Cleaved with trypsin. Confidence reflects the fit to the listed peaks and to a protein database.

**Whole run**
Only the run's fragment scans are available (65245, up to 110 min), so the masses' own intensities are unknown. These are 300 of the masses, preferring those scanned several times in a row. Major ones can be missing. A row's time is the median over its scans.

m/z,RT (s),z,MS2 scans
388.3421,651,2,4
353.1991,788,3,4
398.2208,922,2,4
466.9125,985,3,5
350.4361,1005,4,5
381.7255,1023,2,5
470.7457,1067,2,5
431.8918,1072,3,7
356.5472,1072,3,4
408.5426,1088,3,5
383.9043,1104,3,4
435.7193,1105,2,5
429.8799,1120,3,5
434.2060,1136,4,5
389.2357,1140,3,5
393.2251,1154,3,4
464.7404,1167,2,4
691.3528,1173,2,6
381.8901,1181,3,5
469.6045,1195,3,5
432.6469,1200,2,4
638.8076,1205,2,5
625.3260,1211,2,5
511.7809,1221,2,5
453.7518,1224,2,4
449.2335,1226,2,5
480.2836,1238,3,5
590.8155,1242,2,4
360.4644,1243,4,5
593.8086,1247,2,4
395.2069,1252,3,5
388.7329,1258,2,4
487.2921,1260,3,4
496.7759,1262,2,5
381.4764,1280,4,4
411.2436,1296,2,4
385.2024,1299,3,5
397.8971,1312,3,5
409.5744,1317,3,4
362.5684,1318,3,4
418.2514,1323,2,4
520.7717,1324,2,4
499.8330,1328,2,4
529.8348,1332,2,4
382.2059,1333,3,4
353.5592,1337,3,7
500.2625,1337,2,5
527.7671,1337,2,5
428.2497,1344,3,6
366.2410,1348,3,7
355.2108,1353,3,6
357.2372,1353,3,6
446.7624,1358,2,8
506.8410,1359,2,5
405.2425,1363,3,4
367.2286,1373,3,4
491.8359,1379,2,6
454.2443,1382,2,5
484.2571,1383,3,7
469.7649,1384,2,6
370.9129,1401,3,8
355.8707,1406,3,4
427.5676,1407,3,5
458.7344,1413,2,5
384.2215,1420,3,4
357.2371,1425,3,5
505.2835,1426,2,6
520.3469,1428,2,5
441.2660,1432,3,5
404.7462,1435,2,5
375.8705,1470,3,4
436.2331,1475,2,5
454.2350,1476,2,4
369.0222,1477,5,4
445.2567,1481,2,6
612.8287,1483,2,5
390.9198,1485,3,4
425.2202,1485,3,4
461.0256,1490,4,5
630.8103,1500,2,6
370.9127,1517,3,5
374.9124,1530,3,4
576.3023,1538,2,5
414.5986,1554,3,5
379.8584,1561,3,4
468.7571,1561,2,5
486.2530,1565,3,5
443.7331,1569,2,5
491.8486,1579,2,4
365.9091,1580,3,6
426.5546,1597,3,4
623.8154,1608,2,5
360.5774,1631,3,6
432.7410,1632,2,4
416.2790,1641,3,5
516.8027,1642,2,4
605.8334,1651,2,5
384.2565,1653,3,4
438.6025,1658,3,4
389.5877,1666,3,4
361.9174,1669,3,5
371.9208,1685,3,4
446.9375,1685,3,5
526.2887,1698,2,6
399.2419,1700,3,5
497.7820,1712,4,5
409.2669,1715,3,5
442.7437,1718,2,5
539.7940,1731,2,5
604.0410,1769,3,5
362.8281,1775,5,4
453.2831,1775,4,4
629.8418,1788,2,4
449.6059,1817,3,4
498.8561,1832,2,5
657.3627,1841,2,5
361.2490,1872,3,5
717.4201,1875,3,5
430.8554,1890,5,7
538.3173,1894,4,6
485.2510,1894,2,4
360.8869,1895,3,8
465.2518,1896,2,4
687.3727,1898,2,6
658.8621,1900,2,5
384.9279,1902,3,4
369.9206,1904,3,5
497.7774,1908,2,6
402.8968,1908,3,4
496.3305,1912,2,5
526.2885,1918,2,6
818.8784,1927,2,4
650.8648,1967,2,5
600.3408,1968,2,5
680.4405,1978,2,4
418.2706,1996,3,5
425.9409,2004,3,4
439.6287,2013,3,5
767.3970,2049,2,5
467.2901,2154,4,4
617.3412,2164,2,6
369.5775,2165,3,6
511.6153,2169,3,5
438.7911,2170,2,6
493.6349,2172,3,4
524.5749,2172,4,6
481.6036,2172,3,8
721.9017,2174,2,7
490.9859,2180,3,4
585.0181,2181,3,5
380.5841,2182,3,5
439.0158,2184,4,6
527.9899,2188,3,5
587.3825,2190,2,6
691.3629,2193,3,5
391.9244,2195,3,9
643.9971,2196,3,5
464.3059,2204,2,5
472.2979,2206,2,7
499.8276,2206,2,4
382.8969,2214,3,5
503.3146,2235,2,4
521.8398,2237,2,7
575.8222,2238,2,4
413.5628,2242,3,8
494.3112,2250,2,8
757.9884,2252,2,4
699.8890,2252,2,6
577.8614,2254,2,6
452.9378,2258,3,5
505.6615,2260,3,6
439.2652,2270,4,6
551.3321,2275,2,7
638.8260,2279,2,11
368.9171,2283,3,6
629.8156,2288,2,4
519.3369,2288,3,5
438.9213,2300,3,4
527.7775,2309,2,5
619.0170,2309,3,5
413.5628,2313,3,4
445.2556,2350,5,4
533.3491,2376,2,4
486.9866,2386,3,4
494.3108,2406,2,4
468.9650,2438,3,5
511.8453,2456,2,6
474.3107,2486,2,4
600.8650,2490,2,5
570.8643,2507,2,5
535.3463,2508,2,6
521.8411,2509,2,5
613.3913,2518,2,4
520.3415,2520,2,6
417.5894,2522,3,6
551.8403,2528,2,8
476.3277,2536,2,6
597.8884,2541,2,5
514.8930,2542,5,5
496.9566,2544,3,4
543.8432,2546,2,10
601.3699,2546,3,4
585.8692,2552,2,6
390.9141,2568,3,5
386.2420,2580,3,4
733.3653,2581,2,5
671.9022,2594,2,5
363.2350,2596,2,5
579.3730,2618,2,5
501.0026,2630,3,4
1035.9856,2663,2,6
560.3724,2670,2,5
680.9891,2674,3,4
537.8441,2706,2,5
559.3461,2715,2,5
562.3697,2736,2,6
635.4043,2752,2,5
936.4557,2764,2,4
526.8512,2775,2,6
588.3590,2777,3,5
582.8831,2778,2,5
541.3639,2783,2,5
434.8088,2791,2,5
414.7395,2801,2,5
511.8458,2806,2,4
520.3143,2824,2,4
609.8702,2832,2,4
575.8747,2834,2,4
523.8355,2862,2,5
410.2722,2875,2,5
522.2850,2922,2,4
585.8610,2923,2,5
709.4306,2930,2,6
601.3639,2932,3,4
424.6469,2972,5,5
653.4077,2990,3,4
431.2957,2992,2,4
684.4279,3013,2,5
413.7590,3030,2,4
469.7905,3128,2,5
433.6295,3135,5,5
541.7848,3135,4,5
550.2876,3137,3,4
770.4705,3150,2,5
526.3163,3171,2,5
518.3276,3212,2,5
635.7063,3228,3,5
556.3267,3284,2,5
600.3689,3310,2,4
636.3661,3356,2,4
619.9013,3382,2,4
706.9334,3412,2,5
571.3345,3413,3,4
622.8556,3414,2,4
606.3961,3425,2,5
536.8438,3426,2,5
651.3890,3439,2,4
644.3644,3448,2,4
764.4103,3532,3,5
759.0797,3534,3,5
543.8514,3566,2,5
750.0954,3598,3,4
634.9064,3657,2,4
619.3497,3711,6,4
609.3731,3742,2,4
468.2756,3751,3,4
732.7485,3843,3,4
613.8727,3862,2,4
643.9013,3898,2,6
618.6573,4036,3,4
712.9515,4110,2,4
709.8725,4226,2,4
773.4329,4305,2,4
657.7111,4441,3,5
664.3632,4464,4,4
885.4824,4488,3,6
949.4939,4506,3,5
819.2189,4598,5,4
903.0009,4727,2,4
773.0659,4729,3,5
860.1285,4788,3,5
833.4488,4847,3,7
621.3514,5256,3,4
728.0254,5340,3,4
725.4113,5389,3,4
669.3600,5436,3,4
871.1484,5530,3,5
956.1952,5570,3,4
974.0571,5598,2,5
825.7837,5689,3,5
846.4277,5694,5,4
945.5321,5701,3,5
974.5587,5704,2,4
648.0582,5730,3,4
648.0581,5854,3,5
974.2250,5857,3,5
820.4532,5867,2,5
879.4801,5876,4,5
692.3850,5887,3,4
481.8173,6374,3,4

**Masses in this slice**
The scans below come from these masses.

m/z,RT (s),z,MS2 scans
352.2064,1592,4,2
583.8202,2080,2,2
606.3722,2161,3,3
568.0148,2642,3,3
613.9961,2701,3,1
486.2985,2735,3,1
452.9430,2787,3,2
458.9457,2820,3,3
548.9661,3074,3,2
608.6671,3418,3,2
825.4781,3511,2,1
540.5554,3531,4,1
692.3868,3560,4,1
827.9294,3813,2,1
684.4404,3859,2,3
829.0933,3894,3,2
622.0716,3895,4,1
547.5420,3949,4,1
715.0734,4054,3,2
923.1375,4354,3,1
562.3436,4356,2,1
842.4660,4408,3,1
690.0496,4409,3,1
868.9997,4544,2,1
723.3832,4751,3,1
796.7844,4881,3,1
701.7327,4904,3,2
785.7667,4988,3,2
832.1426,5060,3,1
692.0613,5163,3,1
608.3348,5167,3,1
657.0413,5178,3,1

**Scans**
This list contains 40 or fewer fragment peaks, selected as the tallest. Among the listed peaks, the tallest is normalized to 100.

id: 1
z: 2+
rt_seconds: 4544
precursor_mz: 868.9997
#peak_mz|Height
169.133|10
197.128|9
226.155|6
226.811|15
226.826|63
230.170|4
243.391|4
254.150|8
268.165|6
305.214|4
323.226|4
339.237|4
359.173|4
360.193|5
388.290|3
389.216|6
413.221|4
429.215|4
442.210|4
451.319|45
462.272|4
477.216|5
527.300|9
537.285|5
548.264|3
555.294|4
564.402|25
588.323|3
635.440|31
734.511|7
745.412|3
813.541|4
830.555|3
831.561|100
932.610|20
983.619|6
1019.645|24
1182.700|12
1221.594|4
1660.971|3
Ion assignments:
y1 +K[+304.2071]	451.319
y2 +L	564.402
y3 +A	635.440
y4 +V	734.511
y5 +P	831.561
y6 +T	932.610
y7 +S	1019.645
y8 +Y	1182.700
b4	359.173
b6 +PV	555.294
b6-H2O	537.285
a6	527.300
int. PV-CO	169.133
int. PV	197.128
int. GPV	254.150
int. LGP	268.165
int. PVY	360.193
tag ion	305.214
Candidate peptides:
#1 MGLGPVYSTPVALK[+304.2071] 0.99

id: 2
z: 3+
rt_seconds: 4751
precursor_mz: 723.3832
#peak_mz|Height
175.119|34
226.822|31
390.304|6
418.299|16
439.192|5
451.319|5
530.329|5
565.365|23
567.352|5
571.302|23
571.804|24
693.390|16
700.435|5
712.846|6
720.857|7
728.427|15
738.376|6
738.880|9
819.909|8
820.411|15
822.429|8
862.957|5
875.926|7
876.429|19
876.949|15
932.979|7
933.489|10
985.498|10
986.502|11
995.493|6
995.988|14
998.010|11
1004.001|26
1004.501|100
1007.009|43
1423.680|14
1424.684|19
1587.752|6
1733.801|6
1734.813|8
Ion assignments:
y1 +R	175.119
y4 +LLE	530.329
y5 +Y	693.390
y6 +E	822.429
y7 +Y	985.498
y8^2 +R	571.302
y11^2 +PSD	720.857
y13^2 +FY	875.926
b1 +[+304.2071]-I	418.299
b2 +F	565.365
b3 +Y	728.427
b9^2	738.376
b10^2 +Y	819.909
y11-NH3	1423.680
y13-NH3	1733.801
a1	390.304
a3	700.435
y8^2 iso1	571.804
b9^2 iso1	738.880
b10^2 iso1	820.411
y7 iso1	986.502
y11-NH3 iso1	1424.684
y13-NH3 iso1	1734.813
Candidate peptides:
#1 [+304.2071]-IFYPSDRYEYLLER 0.50
#2 [+304.2071]-IFYPSDRYEYLIER 0.50
Mass alone cannot separate the I and L versions.

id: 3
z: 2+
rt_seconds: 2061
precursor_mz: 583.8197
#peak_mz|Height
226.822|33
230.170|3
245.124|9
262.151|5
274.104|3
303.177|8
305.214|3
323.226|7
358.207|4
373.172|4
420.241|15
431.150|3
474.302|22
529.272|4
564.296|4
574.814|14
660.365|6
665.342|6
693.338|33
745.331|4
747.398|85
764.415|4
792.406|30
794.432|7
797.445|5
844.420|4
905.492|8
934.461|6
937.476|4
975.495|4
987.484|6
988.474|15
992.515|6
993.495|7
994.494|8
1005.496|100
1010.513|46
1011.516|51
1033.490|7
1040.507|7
Ion assignments:
y2 +SR	262.151
y4 +VI	474.302
y6 +GE	660.365
y7 +S	747.398
b1 +[+304.2071]-D	420.241
b3 +SG	564.296
b4 +E	693.338
b5 +V	792.406
b6 +I	905.492
b7 +S	992.515
y2-NH3	245.124
y3-NH3	358.207
a4	665.342
a5	764.415
p-H2O^2	574.814
int. SGE	274.104
int. SGEV	373.172
tag ion	305.214
Candidate peptides:
#1 [+304.2071]-DSGEVISR 0.99

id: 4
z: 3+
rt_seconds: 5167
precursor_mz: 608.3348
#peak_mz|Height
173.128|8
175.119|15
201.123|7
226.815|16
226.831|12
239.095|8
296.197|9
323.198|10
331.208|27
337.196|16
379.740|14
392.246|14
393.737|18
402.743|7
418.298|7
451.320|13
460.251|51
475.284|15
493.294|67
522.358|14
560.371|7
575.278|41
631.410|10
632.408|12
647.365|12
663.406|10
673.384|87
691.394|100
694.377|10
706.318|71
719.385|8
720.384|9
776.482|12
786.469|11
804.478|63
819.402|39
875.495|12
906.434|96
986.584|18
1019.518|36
Ion assignments:
y1 +R	175.119
y3 +GV	331.208
y4 +E	460.251
y5 +D	575.278
y6 +M	706.318
y7 +L	819.402
y8 +S	906.434
y9 +L	1019.518
b1 +[+304.2071]-S	392.246
b2 +T	493.294
b4 +PT	691.394
b5 +L	804.478
b2-H2O	475.284
b4-H2O	673.384
b5-H2O	786.469
b7-H2O	986.584
a5	776.482
int. LS-CO	173.128
int. LS	201.123
Candidate peptides:
#1 [+304.2071]-STPTLLSLMDEGVR 0.99

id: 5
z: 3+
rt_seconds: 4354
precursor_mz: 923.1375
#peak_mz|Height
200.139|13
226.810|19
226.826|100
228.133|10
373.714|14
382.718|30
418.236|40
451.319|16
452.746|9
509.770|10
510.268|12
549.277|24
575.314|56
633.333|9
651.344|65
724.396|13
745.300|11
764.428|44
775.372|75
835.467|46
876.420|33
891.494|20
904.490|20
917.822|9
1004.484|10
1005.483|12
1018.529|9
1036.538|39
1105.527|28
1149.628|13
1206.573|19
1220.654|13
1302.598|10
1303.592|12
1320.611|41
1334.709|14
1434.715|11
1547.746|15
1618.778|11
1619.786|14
Ion assignments:
y5	549.277
y7 +PE	775.372
y8 +T	876.420
y9 +Q	1004.484
y10 +T	1105.527
y11 +T	1206.573
y12 +N	1320.611
y14 +NI	1547.746
y15 +A	1618.778
b3 +[+304.2071]-MNT	651.344
b4 +I	764.428
b5 +A	835.467
b7 +SN	1036.538
b8 +I	1149.628
b9 +A	1220.654
b10 +N	1334.709
y12-H2O	1302.598
y12-NH3	1303.592
b3-H2O	633.333
b6-H2O	904.490
b7-H2O	1018.529
int. NI-CO	200.139
int. NI	228.133
y9 iso1	1005.483
y15 iso1	1619.786
Candidate peptides:
#1 [+304.2071]-MNTIASNIANINTTQTPEGGPYR 0.99

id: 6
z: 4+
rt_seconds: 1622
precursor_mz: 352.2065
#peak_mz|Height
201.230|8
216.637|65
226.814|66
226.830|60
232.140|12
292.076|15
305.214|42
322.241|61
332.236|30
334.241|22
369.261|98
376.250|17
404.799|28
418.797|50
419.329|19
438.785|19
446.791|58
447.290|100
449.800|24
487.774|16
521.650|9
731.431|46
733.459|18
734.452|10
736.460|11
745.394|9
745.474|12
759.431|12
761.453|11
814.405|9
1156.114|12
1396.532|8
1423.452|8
Ion assignments: no assignments
Candidate peptides: unidentified

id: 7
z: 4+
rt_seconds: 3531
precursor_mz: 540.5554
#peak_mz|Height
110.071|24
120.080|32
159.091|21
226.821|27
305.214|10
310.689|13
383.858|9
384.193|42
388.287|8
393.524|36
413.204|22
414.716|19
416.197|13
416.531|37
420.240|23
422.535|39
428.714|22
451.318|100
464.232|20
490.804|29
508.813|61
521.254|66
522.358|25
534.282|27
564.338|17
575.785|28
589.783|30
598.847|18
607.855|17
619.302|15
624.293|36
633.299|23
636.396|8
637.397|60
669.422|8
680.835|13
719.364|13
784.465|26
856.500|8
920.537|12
Ion assignments:
y1 +K[+304.2071]	451.318
y2 +A	522.358
y3 +F	669.422
b4^2	490.804
b5^2 +F	564.338
b6^2 +S	607.855
b6-H2O^2	598.847
immonium F	120.080
tag ion	305.214
Candidate peptides:
#1 [+304.2071]-GK[+304.2071]GEFSM[+15.9949]EFAK[+304.2071] 0.99

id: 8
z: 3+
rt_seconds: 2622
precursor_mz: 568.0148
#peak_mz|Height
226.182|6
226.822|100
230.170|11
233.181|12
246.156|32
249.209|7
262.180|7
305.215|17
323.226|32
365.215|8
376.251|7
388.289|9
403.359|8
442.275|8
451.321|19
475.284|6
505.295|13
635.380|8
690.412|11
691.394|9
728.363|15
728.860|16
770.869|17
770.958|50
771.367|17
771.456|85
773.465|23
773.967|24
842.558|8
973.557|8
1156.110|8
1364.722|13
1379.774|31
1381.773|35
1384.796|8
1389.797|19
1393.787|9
Ion assignments: no assignments
Candidate peptides: not identified

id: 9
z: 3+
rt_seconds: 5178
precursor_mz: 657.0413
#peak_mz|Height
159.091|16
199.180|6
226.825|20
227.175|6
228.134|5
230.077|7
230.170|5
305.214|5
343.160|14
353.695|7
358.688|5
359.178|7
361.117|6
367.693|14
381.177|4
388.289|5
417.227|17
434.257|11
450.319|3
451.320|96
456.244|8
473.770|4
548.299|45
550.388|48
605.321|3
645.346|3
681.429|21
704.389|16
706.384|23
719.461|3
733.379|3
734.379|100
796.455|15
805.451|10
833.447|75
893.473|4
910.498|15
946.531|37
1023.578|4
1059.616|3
Ion assignments:
y1 +K[+304.2071]	451.320
y2 +V	550.388
y3 +M	681.429
y4 +D	796.455
y5 +N	910.498
y6 +L	1023.578
b1 +[+304.2071]-E	434.257
b2 +N	548.299
b3 +W	734.379
b4 +V	833.447
b5 +L	946.531
b6 +L	1059.616
y5-NH3	893.473
a3	706.384
a4	805.451
int. LL-CO	199.180
int. LL	227.175
int. LN	228.134
int. ND	230.077
int. LND	343.160
int. NDM	361.117
int. LLND	456.244
immonium W	159.091
tag ion	305.214
Candidate peptides:
#1 [+304.2071]-ENWVLLNDMVK[+304.2071] 0.99

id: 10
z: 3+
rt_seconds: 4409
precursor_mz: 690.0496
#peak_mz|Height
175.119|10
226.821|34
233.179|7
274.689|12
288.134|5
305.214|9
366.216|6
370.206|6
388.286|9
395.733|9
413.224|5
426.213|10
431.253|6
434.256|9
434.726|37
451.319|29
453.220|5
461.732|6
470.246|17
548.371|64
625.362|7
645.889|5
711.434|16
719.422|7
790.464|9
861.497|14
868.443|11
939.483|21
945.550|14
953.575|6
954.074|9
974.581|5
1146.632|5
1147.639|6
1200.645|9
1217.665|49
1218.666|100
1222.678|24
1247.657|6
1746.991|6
Ion assignments:
y1 +K[+304.2071]	451.319
y2 +P	548.371
y2^2	274.689
y3 +Y	711.434
b3^2 +[+304.2071]-RYN[+0.9840]	370.206
b4 +E	868.443
b4^2	434.726
b5 +A	939.483
b5^2	470.246
b4-NH3^2	426.213
b5-NH3^2	461.732
tag ion	305.214
Candidate peptides:
#1 [+304.2071]-RYN[+0.9840]EAFSAIYPK[+304.2071] 0.85

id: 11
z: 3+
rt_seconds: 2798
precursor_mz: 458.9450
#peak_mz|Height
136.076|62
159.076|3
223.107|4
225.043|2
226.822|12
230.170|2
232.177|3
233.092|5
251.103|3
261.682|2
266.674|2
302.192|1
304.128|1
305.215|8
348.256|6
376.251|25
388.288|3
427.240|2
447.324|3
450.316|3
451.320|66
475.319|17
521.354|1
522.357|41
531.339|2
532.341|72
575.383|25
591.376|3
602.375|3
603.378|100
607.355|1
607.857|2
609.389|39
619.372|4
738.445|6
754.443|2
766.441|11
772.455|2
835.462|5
Ion assignments:
y1 +K[+304.2071]	451.320
y2 +A	522.357
y2^2	261.682
y3 +S	609.389
y4 +Y	772.455
b1 +[+304.2071]-A	376.251
b2 +V	475.319
b3 +G	532.341
b4 +A	603.378
b5 +Y	766.441
y3-H2O	591.376
y4-H2O	754.443
b6-H2O	835.462
a1	348.256
a2	447.324
a4	575.383
a5	738.445
int. SA	159.076
int. YS-CO	223.107
int. YS-H2O	233.092
int. YS	251.103
immonium Y	136.076
tag ion	305.215
Candidate peptides:
#1 [+304.2071]-AVGAYSAK[+304.2071] 0.99

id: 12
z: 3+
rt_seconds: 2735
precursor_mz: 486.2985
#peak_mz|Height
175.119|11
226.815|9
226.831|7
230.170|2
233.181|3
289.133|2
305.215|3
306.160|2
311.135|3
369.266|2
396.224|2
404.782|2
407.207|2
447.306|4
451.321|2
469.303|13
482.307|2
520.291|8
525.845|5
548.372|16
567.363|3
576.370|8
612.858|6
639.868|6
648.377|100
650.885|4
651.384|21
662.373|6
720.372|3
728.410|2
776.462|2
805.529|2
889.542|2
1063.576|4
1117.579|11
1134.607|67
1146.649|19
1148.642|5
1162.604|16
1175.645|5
Ion assignments:
y1 +R	175.119
y2 +M	306.160
y3 +T	407.207
y4 +I	520.291
y6 +AE	720.372
b1^2 +[+304.2071]-K[+304.2071]	369.266
b2^2 +A	404.782
b3^2 +E	469.303
b4^2 +I	525.845
b5^2 +T	576.370
y2-NH3	289.133
b5-H2O^2	567.363
tag ion	305.215
Candidate peptides:
#1 [+304.2071]-K[+304.2071]AEITMR 0.99

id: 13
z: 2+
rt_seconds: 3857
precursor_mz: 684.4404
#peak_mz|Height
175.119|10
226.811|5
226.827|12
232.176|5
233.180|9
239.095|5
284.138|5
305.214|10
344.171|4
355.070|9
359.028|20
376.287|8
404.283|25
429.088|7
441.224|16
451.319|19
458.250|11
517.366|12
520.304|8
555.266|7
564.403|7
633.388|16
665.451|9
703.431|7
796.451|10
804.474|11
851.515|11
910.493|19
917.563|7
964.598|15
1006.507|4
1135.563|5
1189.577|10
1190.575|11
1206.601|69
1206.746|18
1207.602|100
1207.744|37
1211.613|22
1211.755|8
Ion assignments:
y1 +K[+304.2071]	451.319
y2 +I	564.403
y3 +T	665.451
y5 +GE	851.515
y6 +L	964.598
b1 +[+304.2071]-V	404.283
b2 +L	517.366
b4 +GE	703.431
b5 +T	804.474
b6 +I	917.563
a1	376.287
tag ion	305.214
Candidate peptides:
#1 [+304.2071]-VLGETIK[+304.2071] 0.98
Another precursor seems to contribute: [+304.2071]-GASIYNPWR [z=2] - y1 175.119, y3 458.250, b3 520.304, b4 633.388, b5 796.451, b6 910.493, y8 1006.507

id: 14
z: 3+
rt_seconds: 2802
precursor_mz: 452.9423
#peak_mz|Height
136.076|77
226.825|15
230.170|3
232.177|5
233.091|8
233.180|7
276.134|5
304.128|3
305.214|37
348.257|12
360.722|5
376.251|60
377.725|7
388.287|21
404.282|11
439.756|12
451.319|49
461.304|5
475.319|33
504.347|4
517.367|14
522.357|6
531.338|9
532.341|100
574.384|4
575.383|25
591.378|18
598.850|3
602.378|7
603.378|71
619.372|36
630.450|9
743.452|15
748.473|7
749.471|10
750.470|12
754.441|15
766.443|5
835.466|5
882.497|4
Against scan 11, the neutral mass is about 18.01 Da lighter. The peaks in common include that scan's b1, b2, b3, b4, b5, y1 and y2. Shifted by that mass: scan 11's y3 to 591.378, y4 to 754.441.
Ion assignments:
y1 +K[+304.2071]	451.319
y2 +A	522.357
y3 +S[-18.0106]	591.378
y4 +Y	754.441
y4^2	377.725
y6 +GA	882.497
b1 +[+304.2071]-A	376.251
b2 +V	475.319
b3 +G	532.341
b4 +A	603.378
b5 +Y	766.443
b6 +S[-18.0106]	835.466
a1	348.257
a3	504.347
a4	575.383
int. YS[-18.0106]	233.091
int. AYS[-18.0106]	304.128
immonium Y	136.076
tag ion	305.214
Candidate peptides:
#1 [+304.2071]-AVGAYS[-18.0106]AK[+304.2071] 0.90

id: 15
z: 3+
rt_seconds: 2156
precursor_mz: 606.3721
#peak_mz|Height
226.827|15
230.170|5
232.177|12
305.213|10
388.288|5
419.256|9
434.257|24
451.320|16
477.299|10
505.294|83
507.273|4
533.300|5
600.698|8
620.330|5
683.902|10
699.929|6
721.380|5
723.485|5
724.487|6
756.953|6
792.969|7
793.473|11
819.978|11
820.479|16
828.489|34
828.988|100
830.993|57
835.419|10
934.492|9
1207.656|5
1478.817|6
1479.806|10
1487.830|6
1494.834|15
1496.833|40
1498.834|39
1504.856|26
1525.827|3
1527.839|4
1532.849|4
Ion assignments:
y1 +K[+304.2071]	451.320
y7^2	699.929
b1 +[+304.2071]-N	419.256
b2 +N	533.300
b3 +S	620.330
b4 +T	721.380
b5 +N	835.419
b6 +V	934.492
b7^2 +K[+304.2071]	683.902
p-NH3^3	600.698
tag ion	305.213
Candidate peptides:
#1 [+304.2071]-NNSTNVK[+304.2071]K[+304.2071] 0.90

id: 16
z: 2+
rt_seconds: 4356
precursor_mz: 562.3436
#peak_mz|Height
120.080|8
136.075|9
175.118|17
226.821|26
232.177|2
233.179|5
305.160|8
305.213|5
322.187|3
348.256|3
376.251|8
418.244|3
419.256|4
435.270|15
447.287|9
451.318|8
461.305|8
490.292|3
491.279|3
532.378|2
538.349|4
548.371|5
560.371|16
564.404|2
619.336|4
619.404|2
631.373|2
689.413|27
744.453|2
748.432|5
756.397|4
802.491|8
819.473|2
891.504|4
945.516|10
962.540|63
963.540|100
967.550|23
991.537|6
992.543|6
Ion assignments:
y1 +R	175.118
y2 +F	322.187
y3 +L	435.270
y6 +AIE	748.432
b1 +[+304.2071]-A	376.251
b2 +A	447.287
b3 +I	560.371
b4 +E	689.413
b5 +L	802.491
y2-NH3	305.160
y3-NH3	418.244
a1	348.256
a3	532.378
immonium F	120.080
tag ion	305.213
Candidate peptides:
#1 [+304.2071]-AAIELFR 0.98

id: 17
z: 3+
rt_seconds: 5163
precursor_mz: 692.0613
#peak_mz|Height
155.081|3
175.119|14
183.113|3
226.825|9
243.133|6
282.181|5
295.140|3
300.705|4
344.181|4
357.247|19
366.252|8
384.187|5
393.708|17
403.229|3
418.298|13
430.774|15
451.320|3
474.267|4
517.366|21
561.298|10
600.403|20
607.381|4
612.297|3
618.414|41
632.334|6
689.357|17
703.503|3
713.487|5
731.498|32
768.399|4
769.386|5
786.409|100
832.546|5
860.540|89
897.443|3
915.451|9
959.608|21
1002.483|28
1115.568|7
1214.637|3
Ion assignments:
y1 +R	175.119
y3 +ID	403.229
y4 +A	474.267
y5 +S	561.298
y6 +A	632.334
y7 +G	689.357
y8 +P	786.409
y8^2	393.708
y9 +E	915.451
y10 +S	1002.483
y11 +L	1115.568
y12 +V	1214.637
b1 +[+304.2071]-L	418.298
b2 +V	517.366
b3 +T	618.414
b4 +L	731.498
b5 +E	860.540
b6 +V	959.608
y8-H2O	768.399
y8-NH3	769.386
y9-H2O	897.443
b3-H2O	600.403
b4-H2O	713.487
a4	703.503
a5	832.546
int. PG	155.081
int. LE	243.133
int. TLE	344.181
int. PGASA	384.187
Candidate peptides:
#1 [+304.2071]-LVTLEVLSEPGASAIDR 0.99

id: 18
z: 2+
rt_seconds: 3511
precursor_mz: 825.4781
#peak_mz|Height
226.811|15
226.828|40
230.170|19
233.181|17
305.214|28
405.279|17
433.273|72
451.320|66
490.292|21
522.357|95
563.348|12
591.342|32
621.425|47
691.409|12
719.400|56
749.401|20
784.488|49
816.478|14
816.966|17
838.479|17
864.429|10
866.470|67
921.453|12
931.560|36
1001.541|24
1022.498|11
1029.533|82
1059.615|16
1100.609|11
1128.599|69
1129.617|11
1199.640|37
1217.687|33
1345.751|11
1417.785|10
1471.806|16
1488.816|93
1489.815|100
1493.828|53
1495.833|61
Ion assignments:
y1 +K[+304.2071]	451.320
y2 +A	522.357
y3 +V	621.425
y4 +Y	784.488
y5 +F	931.560
y6 +Q	1059.615
y8 +GT	1217.687
b1 +[+304.2071]-Q	433.273
b2 +G	490.292
b3 +T	591.342
b4 +Q	719.400
b5 +F	866.470
b6 +Y	1029.533
b7 +V	1128.599
b8 +A	1199.640
a1	405.279
a3	563.348
a4	691.409
a5	838.479
a6	1001.541
a7	1100.609
p-H2O^2	816.478
p-NH3^2	816.966
tag ion	305.214
Candidate peptides:
#1 [+304.2071]-QGTQFYVAK[+304.2071] 0.99

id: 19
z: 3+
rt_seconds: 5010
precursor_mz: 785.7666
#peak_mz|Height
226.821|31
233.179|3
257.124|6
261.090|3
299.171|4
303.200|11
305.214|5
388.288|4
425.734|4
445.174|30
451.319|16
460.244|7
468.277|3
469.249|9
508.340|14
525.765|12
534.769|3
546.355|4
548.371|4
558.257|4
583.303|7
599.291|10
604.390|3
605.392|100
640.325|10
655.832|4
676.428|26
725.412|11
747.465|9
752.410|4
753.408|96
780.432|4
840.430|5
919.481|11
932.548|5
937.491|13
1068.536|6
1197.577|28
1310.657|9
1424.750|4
Ion assignments:
y1 +K[+304.2071]	451.319
y2 +G	508.340
y3 +P	605.392
y3^2	303.200
y4 +A	676.428
y5 +A	747.465
y7 +GQ	932.548
b1 +[+304.2071]-Y	468.277
b2 +N[+0.9840]	583.303
b3 +G	640.325
b4 +L	753.408
b6 +PS	937.491
b7 +M	1068.536
b8 +E	1197.577
b9 +I	1310.657
b6-H2O	919.481
a4	725.412
int. GQA	257.124
int. ME	261.090
int. LGQ	299.171
int. PSME	445.174
int. PSMEI	558.257
tag ion	305.214
Candidate peptides:
#1 [+304.2071]-YN[+0.9840]GLPSMEILGQAAPGK[+304.2071] 0.99

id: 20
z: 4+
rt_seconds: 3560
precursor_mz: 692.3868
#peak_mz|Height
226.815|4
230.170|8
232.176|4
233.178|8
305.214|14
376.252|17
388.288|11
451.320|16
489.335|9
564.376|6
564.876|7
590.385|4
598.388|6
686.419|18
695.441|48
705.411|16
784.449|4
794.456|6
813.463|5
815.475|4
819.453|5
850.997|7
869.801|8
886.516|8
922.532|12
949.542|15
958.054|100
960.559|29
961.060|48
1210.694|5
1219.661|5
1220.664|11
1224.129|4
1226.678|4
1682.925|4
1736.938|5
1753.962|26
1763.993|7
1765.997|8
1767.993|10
Ion assignments:
y1 +K[+304.2071]	451.320
y2 +F	598.388
y4 +EG	784.449
b1 +[+304.2071]-A	376.252
tag ion	305.214
Candidate peptides:
#1 [+304.2071]-ATSTSGDTLFQK[+304.2071]HEGFK[+304.2071] 0.90
Another precursor seems to contribute: [+304.2071]-ALTDNEK[+304.2071]PFK[+304.2071] [z=3] - b2 489.335, b3 590.385, y3 695.441, b4 705.411, b5 819.453

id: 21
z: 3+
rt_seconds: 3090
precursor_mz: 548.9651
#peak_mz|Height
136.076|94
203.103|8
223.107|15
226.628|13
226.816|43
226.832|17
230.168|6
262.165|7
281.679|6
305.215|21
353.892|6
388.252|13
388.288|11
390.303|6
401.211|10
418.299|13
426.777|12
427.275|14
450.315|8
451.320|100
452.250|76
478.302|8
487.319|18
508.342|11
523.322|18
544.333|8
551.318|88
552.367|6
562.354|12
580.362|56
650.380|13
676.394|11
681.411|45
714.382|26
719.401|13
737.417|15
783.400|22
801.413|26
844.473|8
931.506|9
Ion assignments:
y1 +K[+304.2071]	451.320
y2 +E	580.362
y3 +T	681.411
y4 +Y	844.473
y5 +S	931.506
b1 +[+304.2071]-M[+15.9949]	452.250
b2 +V	551.318
b3 +Y	714.382
b4 +S	801.413
y2-H2O	562.354
y2-H2O^2	281.679
b2-CH4SO	487.319
b3-CH4SO	650.380
b4-CH4SO	737.417
b4-H2O	783.400
a2	523.322
immonium Y	136.076
tag ion	305.215
Candidate peptides:
#1 [+304.2071]-M[+15.9949]VYSYTEK[+304.2071] 0.99

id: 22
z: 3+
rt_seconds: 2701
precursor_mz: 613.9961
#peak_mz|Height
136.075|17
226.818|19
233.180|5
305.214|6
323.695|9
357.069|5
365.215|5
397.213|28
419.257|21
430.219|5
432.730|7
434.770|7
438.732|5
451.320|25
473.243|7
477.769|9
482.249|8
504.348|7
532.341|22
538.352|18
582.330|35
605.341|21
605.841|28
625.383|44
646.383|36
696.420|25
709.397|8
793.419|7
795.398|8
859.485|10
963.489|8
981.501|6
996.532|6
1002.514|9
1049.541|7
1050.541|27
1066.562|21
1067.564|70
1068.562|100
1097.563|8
Ion assignments:
y1 +K[+304.2071]	451.320
y2 +S	538.352
y3 +S	625.383
y4 +A	696.420
y5 +Y	859.485
b1 +[+304.2071]-N	419.257
b2 +I	532.341
b3 +N	646.383
b4 +M[+15.9949]	793.419
b6 +TS	981.501
b6-H2O	963.489
a2	504.348
immonium Y	136.075
tag ion	305.214
Candidate peptides:
#1 [+304.2071]-NINM[+15.9949]TSYASSK[+304.2071] 0.99

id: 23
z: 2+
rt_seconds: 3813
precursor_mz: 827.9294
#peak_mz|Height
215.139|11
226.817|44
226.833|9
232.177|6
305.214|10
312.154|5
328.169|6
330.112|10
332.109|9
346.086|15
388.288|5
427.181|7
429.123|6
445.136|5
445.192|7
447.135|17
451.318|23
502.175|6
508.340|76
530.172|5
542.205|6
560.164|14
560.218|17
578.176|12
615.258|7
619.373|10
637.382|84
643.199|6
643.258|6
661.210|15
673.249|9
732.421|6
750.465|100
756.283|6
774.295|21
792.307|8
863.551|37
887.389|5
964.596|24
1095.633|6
Ion assignments:
y1 +K[+304.2071]	451.318
y2 +G	508.340
y3 +E	637.382
y4 +I	750.465
y5 +I	863.551
y6 +T	964.596
y7 +M	1095.633
b2 +LT	215.139
b4 +DD	445.192
b5 +D	560.218
b7 +MT	792.307
y3-H2O	619.373
b3-H2O	312.154
b4-H2O	427.181
b5-H2O	542.205
b6-H2O	673.249
b7-H2O	774.295
int. TDD	332.109
int. DDD	346.086
int. TDDD	447.135
tag ion	305.214
Candidate peptides:
#1 LTDDDMTIIEGK[+304.2071] 0.99

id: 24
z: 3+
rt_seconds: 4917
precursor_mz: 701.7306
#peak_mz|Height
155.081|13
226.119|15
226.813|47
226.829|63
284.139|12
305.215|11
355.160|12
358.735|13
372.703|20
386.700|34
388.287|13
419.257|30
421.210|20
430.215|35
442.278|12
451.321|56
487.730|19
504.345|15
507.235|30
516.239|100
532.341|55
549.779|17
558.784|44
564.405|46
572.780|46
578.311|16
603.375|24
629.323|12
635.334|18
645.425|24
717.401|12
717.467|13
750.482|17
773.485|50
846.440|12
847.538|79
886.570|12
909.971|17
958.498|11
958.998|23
Ion assignments:
y1 +K[+304.2071]	451.321
y2 +L	564.405
y3 +W	750.482
y4 +P	847.538
b3 +[+304.2071]-GTN[+0.9840]	578.311
b4 +G	635.334
b5^2 +H	386.700
b6^2 +S	430.215
b6-H2O^2	421.210
b8-NH3^2	507.235
tag ion	305.215
Candidate peptides:
#1 [+304.2071]-GTN[+0.9840]GHSNGIIPWLK[+304.2071] 0.95

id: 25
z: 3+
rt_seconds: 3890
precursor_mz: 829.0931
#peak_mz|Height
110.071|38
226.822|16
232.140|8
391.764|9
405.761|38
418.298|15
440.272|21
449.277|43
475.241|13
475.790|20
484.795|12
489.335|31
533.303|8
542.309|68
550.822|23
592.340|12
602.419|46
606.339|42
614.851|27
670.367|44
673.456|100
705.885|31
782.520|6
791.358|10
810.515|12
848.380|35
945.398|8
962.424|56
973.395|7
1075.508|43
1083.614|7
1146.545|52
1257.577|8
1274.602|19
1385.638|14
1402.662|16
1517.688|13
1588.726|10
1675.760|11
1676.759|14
Ion assignments:
y2 +GR	232.140
y4 +GW	475.241
y7 +GQM	791.358
y8 +G	848.380
y9 +N	962.424
y10 +L	1075.508
y11 +A	1146.545
y12 +Q	1274.602
y13 +Q	1402.662
y14 +D	1517.688
y15 +A	1588.726
y16 +S	1675.760
b1 +[+304.2071]-L	418.298
b2 +A	489.335
b3 +I	602.419
b4 +A	673.456
b5 +H	810.515
b5^2	405.761
b6^2 +S	449.277
b7^2 +A	484.795
b8 +D	1083.614
b8^2	542.309
b9^2 +Q	606.339
b10^2 +Q	670.367
b11^2 +A	705.885
y9-NH3	945.398
y12-NH3	1257.577
y13-NH3	1385.638
b6-H2O^2	440.272
b7-H2O^2	475.790
b8-H2O^2	533.303
a5	782.520
immonium H	110.071
y16 iso1	1676.759
Candidate peptides:
#1 [+304.2071]-LAIAHSADQQALNGGQMGWGR 0.99

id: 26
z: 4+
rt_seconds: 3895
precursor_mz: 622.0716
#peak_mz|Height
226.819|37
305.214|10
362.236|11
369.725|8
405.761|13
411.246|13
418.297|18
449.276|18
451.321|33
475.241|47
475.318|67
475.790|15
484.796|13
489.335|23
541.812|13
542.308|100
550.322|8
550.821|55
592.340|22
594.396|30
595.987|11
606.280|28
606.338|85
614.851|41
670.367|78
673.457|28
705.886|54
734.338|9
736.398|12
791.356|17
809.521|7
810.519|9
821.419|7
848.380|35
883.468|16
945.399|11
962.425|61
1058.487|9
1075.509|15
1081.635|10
The same neutral mass as scan 25, at another charge and at about the same time. The peaks in common include scan 25's b9^2, b10^2, b11^2, y4, y7, y8, y9 and y10.
Ion assignments:
y4	475.241
y5 +M	606.280
y6 +Q	734.338
y7 +G	791.356
y8 +G	848.380
y9 +N	962.425
y10 +L	1075.509
b1 +[+304.2071]-L	418.297
b2 +A	489.335
b4 +IA	673.457
b5 +H	810.519
b5^2	405.761
b6^2 +S	449.276
b7^2 +A	484.796
b8^2 +D	542.308
b9^2 +Q	606.338
b10^2 +Q	670.367
b11^2 +A	705.886
y9-NH3	945.399
y10-NH3	1058.487
b7-H2O^2	475.790
tag ion	305.214
Candidate peptides:
#1 [+304.2071]-LAIAHSADQQALNGGQMGWGR 0.99

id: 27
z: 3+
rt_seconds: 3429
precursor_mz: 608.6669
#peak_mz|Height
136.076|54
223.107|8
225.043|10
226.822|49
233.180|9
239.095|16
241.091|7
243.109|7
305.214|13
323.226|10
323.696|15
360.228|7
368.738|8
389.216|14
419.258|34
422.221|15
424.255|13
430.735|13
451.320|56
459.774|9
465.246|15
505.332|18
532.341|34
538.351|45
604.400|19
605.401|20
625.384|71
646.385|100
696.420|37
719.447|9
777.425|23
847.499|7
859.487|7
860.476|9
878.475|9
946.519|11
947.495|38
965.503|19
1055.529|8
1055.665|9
Compared with scan 22, this peptide measures about 15.99 Da lighter. The peaks in common include scan 22's b1, b2, b3, y1, y2, y3, y4 and y5. Shifted by that mass: that scan's b4 to 777.425, b6 to 965.503.
Ion assignments:
y1 +K[+304.2071]	451.320
y2 +S	538.351
y3 +S	625.384
y4 +A	696.420
y5 +Y	859.487
y6 +S	946.519
b1 +[+304.2071]-N	419.258
b2 +I	532.341
b3 +N	646.385
b4 +M	777.425
b5 +T	878.475
b6 +S	965.503
y6-NH3^2	465.246
b6-H2O	947.495
immonium Y	136.076
tag ion	305.214
Candidate peptides:
#1 [+304.2071]-NINMTSYASSK[+304.2071] 0.99

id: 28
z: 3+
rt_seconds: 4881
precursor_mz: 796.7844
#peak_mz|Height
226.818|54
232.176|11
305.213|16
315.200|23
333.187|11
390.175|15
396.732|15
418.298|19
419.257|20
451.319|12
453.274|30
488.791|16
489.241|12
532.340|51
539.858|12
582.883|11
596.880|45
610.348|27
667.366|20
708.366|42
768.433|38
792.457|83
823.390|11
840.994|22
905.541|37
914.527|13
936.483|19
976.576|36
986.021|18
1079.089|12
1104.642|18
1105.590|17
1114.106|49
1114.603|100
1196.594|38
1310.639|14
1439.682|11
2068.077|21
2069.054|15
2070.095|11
Ion assignments:
y3 +SAR	333.187
y6 +FVE	708.366
y7 +D	823.390
y8 +L	936.483
y10 +PY	1196.594
y11 +N	1310.639
y12 +E	1439.682
y14^2 +VK[+304.2071]	986.021
b1 +[+304.2071]-I	418.298
b4^2 +VK[+304.2071]E	539.858
b5^2 +N	596.880
b9^2	840.994
b10^2 +F	914.527
tag ion	305.213
Candidate peptides:
#1 [+304.2071]-IVK[+304.2071]ENPYLDFVESAR 0.99

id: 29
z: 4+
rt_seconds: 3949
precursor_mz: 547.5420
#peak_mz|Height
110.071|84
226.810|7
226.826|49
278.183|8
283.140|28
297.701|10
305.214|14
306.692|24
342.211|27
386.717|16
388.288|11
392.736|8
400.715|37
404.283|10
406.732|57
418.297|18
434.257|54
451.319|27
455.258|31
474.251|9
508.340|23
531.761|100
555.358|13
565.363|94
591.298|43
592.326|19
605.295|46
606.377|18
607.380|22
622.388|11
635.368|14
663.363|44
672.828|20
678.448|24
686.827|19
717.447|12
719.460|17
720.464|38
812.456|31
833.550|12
Ion assignments:
y1 +K[+304.2071]	451.319
y2 +G	508.340
y3 +G	565.363
y4 +L	678.448
b1 +[+304.2071]-E	434.257
b3 +TG	592.326
b4 +A	663.363
b5^2 +H	400.715
b6^2 +F	474.251
b7^2 +D	531.761
b8^2 +F	605.295
b9^2 +Y	686.827
a4	635.368
immonium H	110.071
tag ion	305.214
Candidate peptides:
#1 [+304.2071]-ETGAHFDFYHLGGK[+304.2071] 0.99

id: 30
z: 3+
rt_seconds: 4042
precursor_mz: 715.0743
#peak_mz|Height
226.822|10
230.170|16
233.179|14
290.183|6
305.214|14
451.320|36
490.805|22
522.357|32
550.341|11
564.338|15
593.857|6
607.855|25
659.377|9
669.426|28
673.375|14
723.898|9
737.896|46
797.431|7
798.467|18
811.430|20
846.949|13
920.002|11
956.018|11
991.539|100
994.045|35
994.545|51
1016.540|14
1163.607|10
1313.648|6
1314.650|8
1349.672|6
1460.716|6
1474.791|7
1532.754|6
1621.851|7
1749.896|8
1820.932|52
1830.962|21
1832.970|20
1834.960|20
Relative to scan 7, this peptide measures about 15.99 Da lighter. Recurring here: that scan's b4^2, b5^2, b6^2, y1, y2 and y3.
Ion assignments:
y1 +K[+304.2071]	451.320
y2 +A	522.357
y3 +F	669.426
y4 +E	798.467
y6 +SM	1016.540
y7 +F	1163.607
y9 +GE	1349.672
b4^2	490.805
b5^2 +F	564.338
b6^2 +S	607.855
b7^2 +M	673.375
b8 +E	1474.791
b8^2	737.896
b9 +F	1621.851
b9^2	811.430
b10^2 +A	846.949
tag ion	305.214
Candidate peptides:
#1 [+304.2071]-GK[+304.2071]GEFSMEFAK[+304.2071] 0.99

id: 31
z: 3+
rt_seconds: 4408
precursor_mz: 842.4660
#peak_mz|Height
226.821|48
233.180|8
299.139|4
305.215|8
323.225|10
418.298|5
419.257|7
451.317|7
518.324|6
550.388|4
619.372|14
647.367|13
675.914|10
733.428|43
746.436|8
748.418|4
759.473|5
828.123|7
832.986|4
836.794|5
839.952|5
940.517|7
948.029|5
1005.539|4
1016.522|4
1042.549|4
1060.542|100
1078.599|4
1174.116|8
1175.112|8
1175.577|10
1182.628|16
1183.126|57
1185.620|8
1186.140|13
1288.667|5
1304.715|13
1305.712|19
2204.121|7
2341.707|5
Ion assignments:
y8	1060.542
y9 +D	1175.577
y10 +I	1288.667
b1 +[+304.2071]-N	419.257
b2 +V	518.324
b3 +E	647.367
b4 +T	748.418
b6^2 +GK[+304.2071]	619.372
b7^2 +I	675.914
b8^2 +D	733.428
b12-NH3^2	948.029
p-NH3^3	836.794
tag ion	305.215
Candidate peptides:
#1 [+304.2071]-NVETGK[+304.2071]IDPTFTIYYR 0.90

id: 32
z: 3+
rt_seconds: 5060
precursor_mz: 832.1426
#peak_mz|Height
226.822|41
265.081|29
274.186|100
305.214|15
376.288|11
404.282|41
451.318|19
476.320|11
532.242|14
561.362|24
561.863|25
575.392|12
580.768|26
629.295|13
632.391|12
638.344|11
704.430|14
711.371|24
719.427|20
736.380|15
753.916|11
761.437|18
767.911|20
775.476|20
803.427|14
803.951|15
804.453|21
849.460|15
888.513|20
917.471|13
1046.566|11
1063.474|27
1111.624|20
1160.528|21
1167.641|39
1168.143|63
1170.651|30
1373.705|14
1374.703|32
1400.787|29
Ion assignments:
y2 +VR	274.186
y8	888.513
y12	1373.705
b1 +[+304.2071]-V	404.282
b5^2	561.362
b9^2	803.951
a1	376.288
tag ion	305.214
b5^2 iso1	561.863
b9^2 iso1	804.453
Candidate peptides:
#1 [+304.2071]-VGVK[+304.2071]EPWSDLTATLDVR 0.90

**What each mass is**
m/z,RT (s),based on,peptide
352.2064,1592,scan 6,no label
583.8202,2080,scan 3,[+304.2071]-DSGEVISR
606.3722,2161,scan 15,[+304.2071]-NNSTNVK[+304.2071]K[+304.2071]
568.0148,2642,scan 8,no label
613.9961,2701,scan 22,[+304.2071]-NINM[+15.9949]TSYASSK[+304.2071]
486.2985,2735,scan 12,[+304.2071]-K[+304.2071]AEITMR
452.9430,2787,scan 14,[+304.2071]-AVGAYS[-18.0106]AK[+304.2071]
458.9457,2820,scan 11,[+304.2071]-AVGAYSAK[+304.2071]
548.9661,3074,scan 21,[+304.2071]-M[+15.9949]VYSYTEK[+304.2071]
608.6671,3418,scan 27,[+304.2071]-NINMTSYASSK[+304.2071]
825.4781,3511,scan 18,[+304.2071]-QGTQFYVAK[+304.2071]
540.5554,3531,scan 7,[+304.2071]-GK[+304.2071]GEFSM[+15.9949]EFAK[+304.2071]
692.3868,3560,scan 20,[+304.2071]-ATSTSGDTLFQK[+304.2071]HEGFK[+304.2071]
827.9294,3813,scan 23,LTDDDMTIIEGK[+304.2071]
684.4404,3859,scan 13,[+304.2071]-VLGETIK[+304.2071]
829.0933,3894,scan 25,[+304.2071]-LAIAHSADQQALNGGQMGWGR
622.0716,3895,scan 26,[+304.2071]-LAIAHSADQQALNGGQMGWGR
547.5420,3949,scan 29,[+304.2071]-ETGAHFDFYHLGGK[+304.2071]
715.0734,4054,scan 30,[+304.2071]-GK[+304.2071]GEFSMEFAK[+304.2071]
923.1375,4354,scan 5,[+304.2071]-MNTIASNIANINTTQTPEGGPYR
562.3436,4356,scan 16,[+304.2071]-AAIELFR
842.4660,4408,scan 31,[+304.2071]-NVETGK[+304.2071]IDPTFTIYYR
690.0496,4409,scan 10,[+304.2071]-RYN[+0.9840]EAFSAIYPK[+304.2071]
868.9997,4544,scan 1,MGLGPVYSTPVALK[+304.2071]
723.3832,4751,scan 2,[+304.2071]-IFYPSDRYEYLLER (I or L uncertain)
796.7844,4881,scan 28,[+304.2071]-IVK[+304.2071]ENPYLDFVESAR
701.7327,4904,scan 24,[+304.2071]-GTN[+0.9840]GHSNGIIPWLK[+304.2071]
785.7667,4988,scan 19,[+304.2071]-YN[+0.9840]GLPSMEILGQAAPGK[+304.2071]
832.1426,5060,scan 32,[+304.2071]-VGVK[+304.2071]EPWSDLTATLDVR
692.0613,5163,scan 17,[+304.2071]-LVTLEVLSEPGASAIDR
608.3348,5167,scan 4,[+304.2071]-STPTLLSLMDEGVR
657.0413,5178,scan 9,[+304.2071]-ENWVLLNDMVK[+304.2071]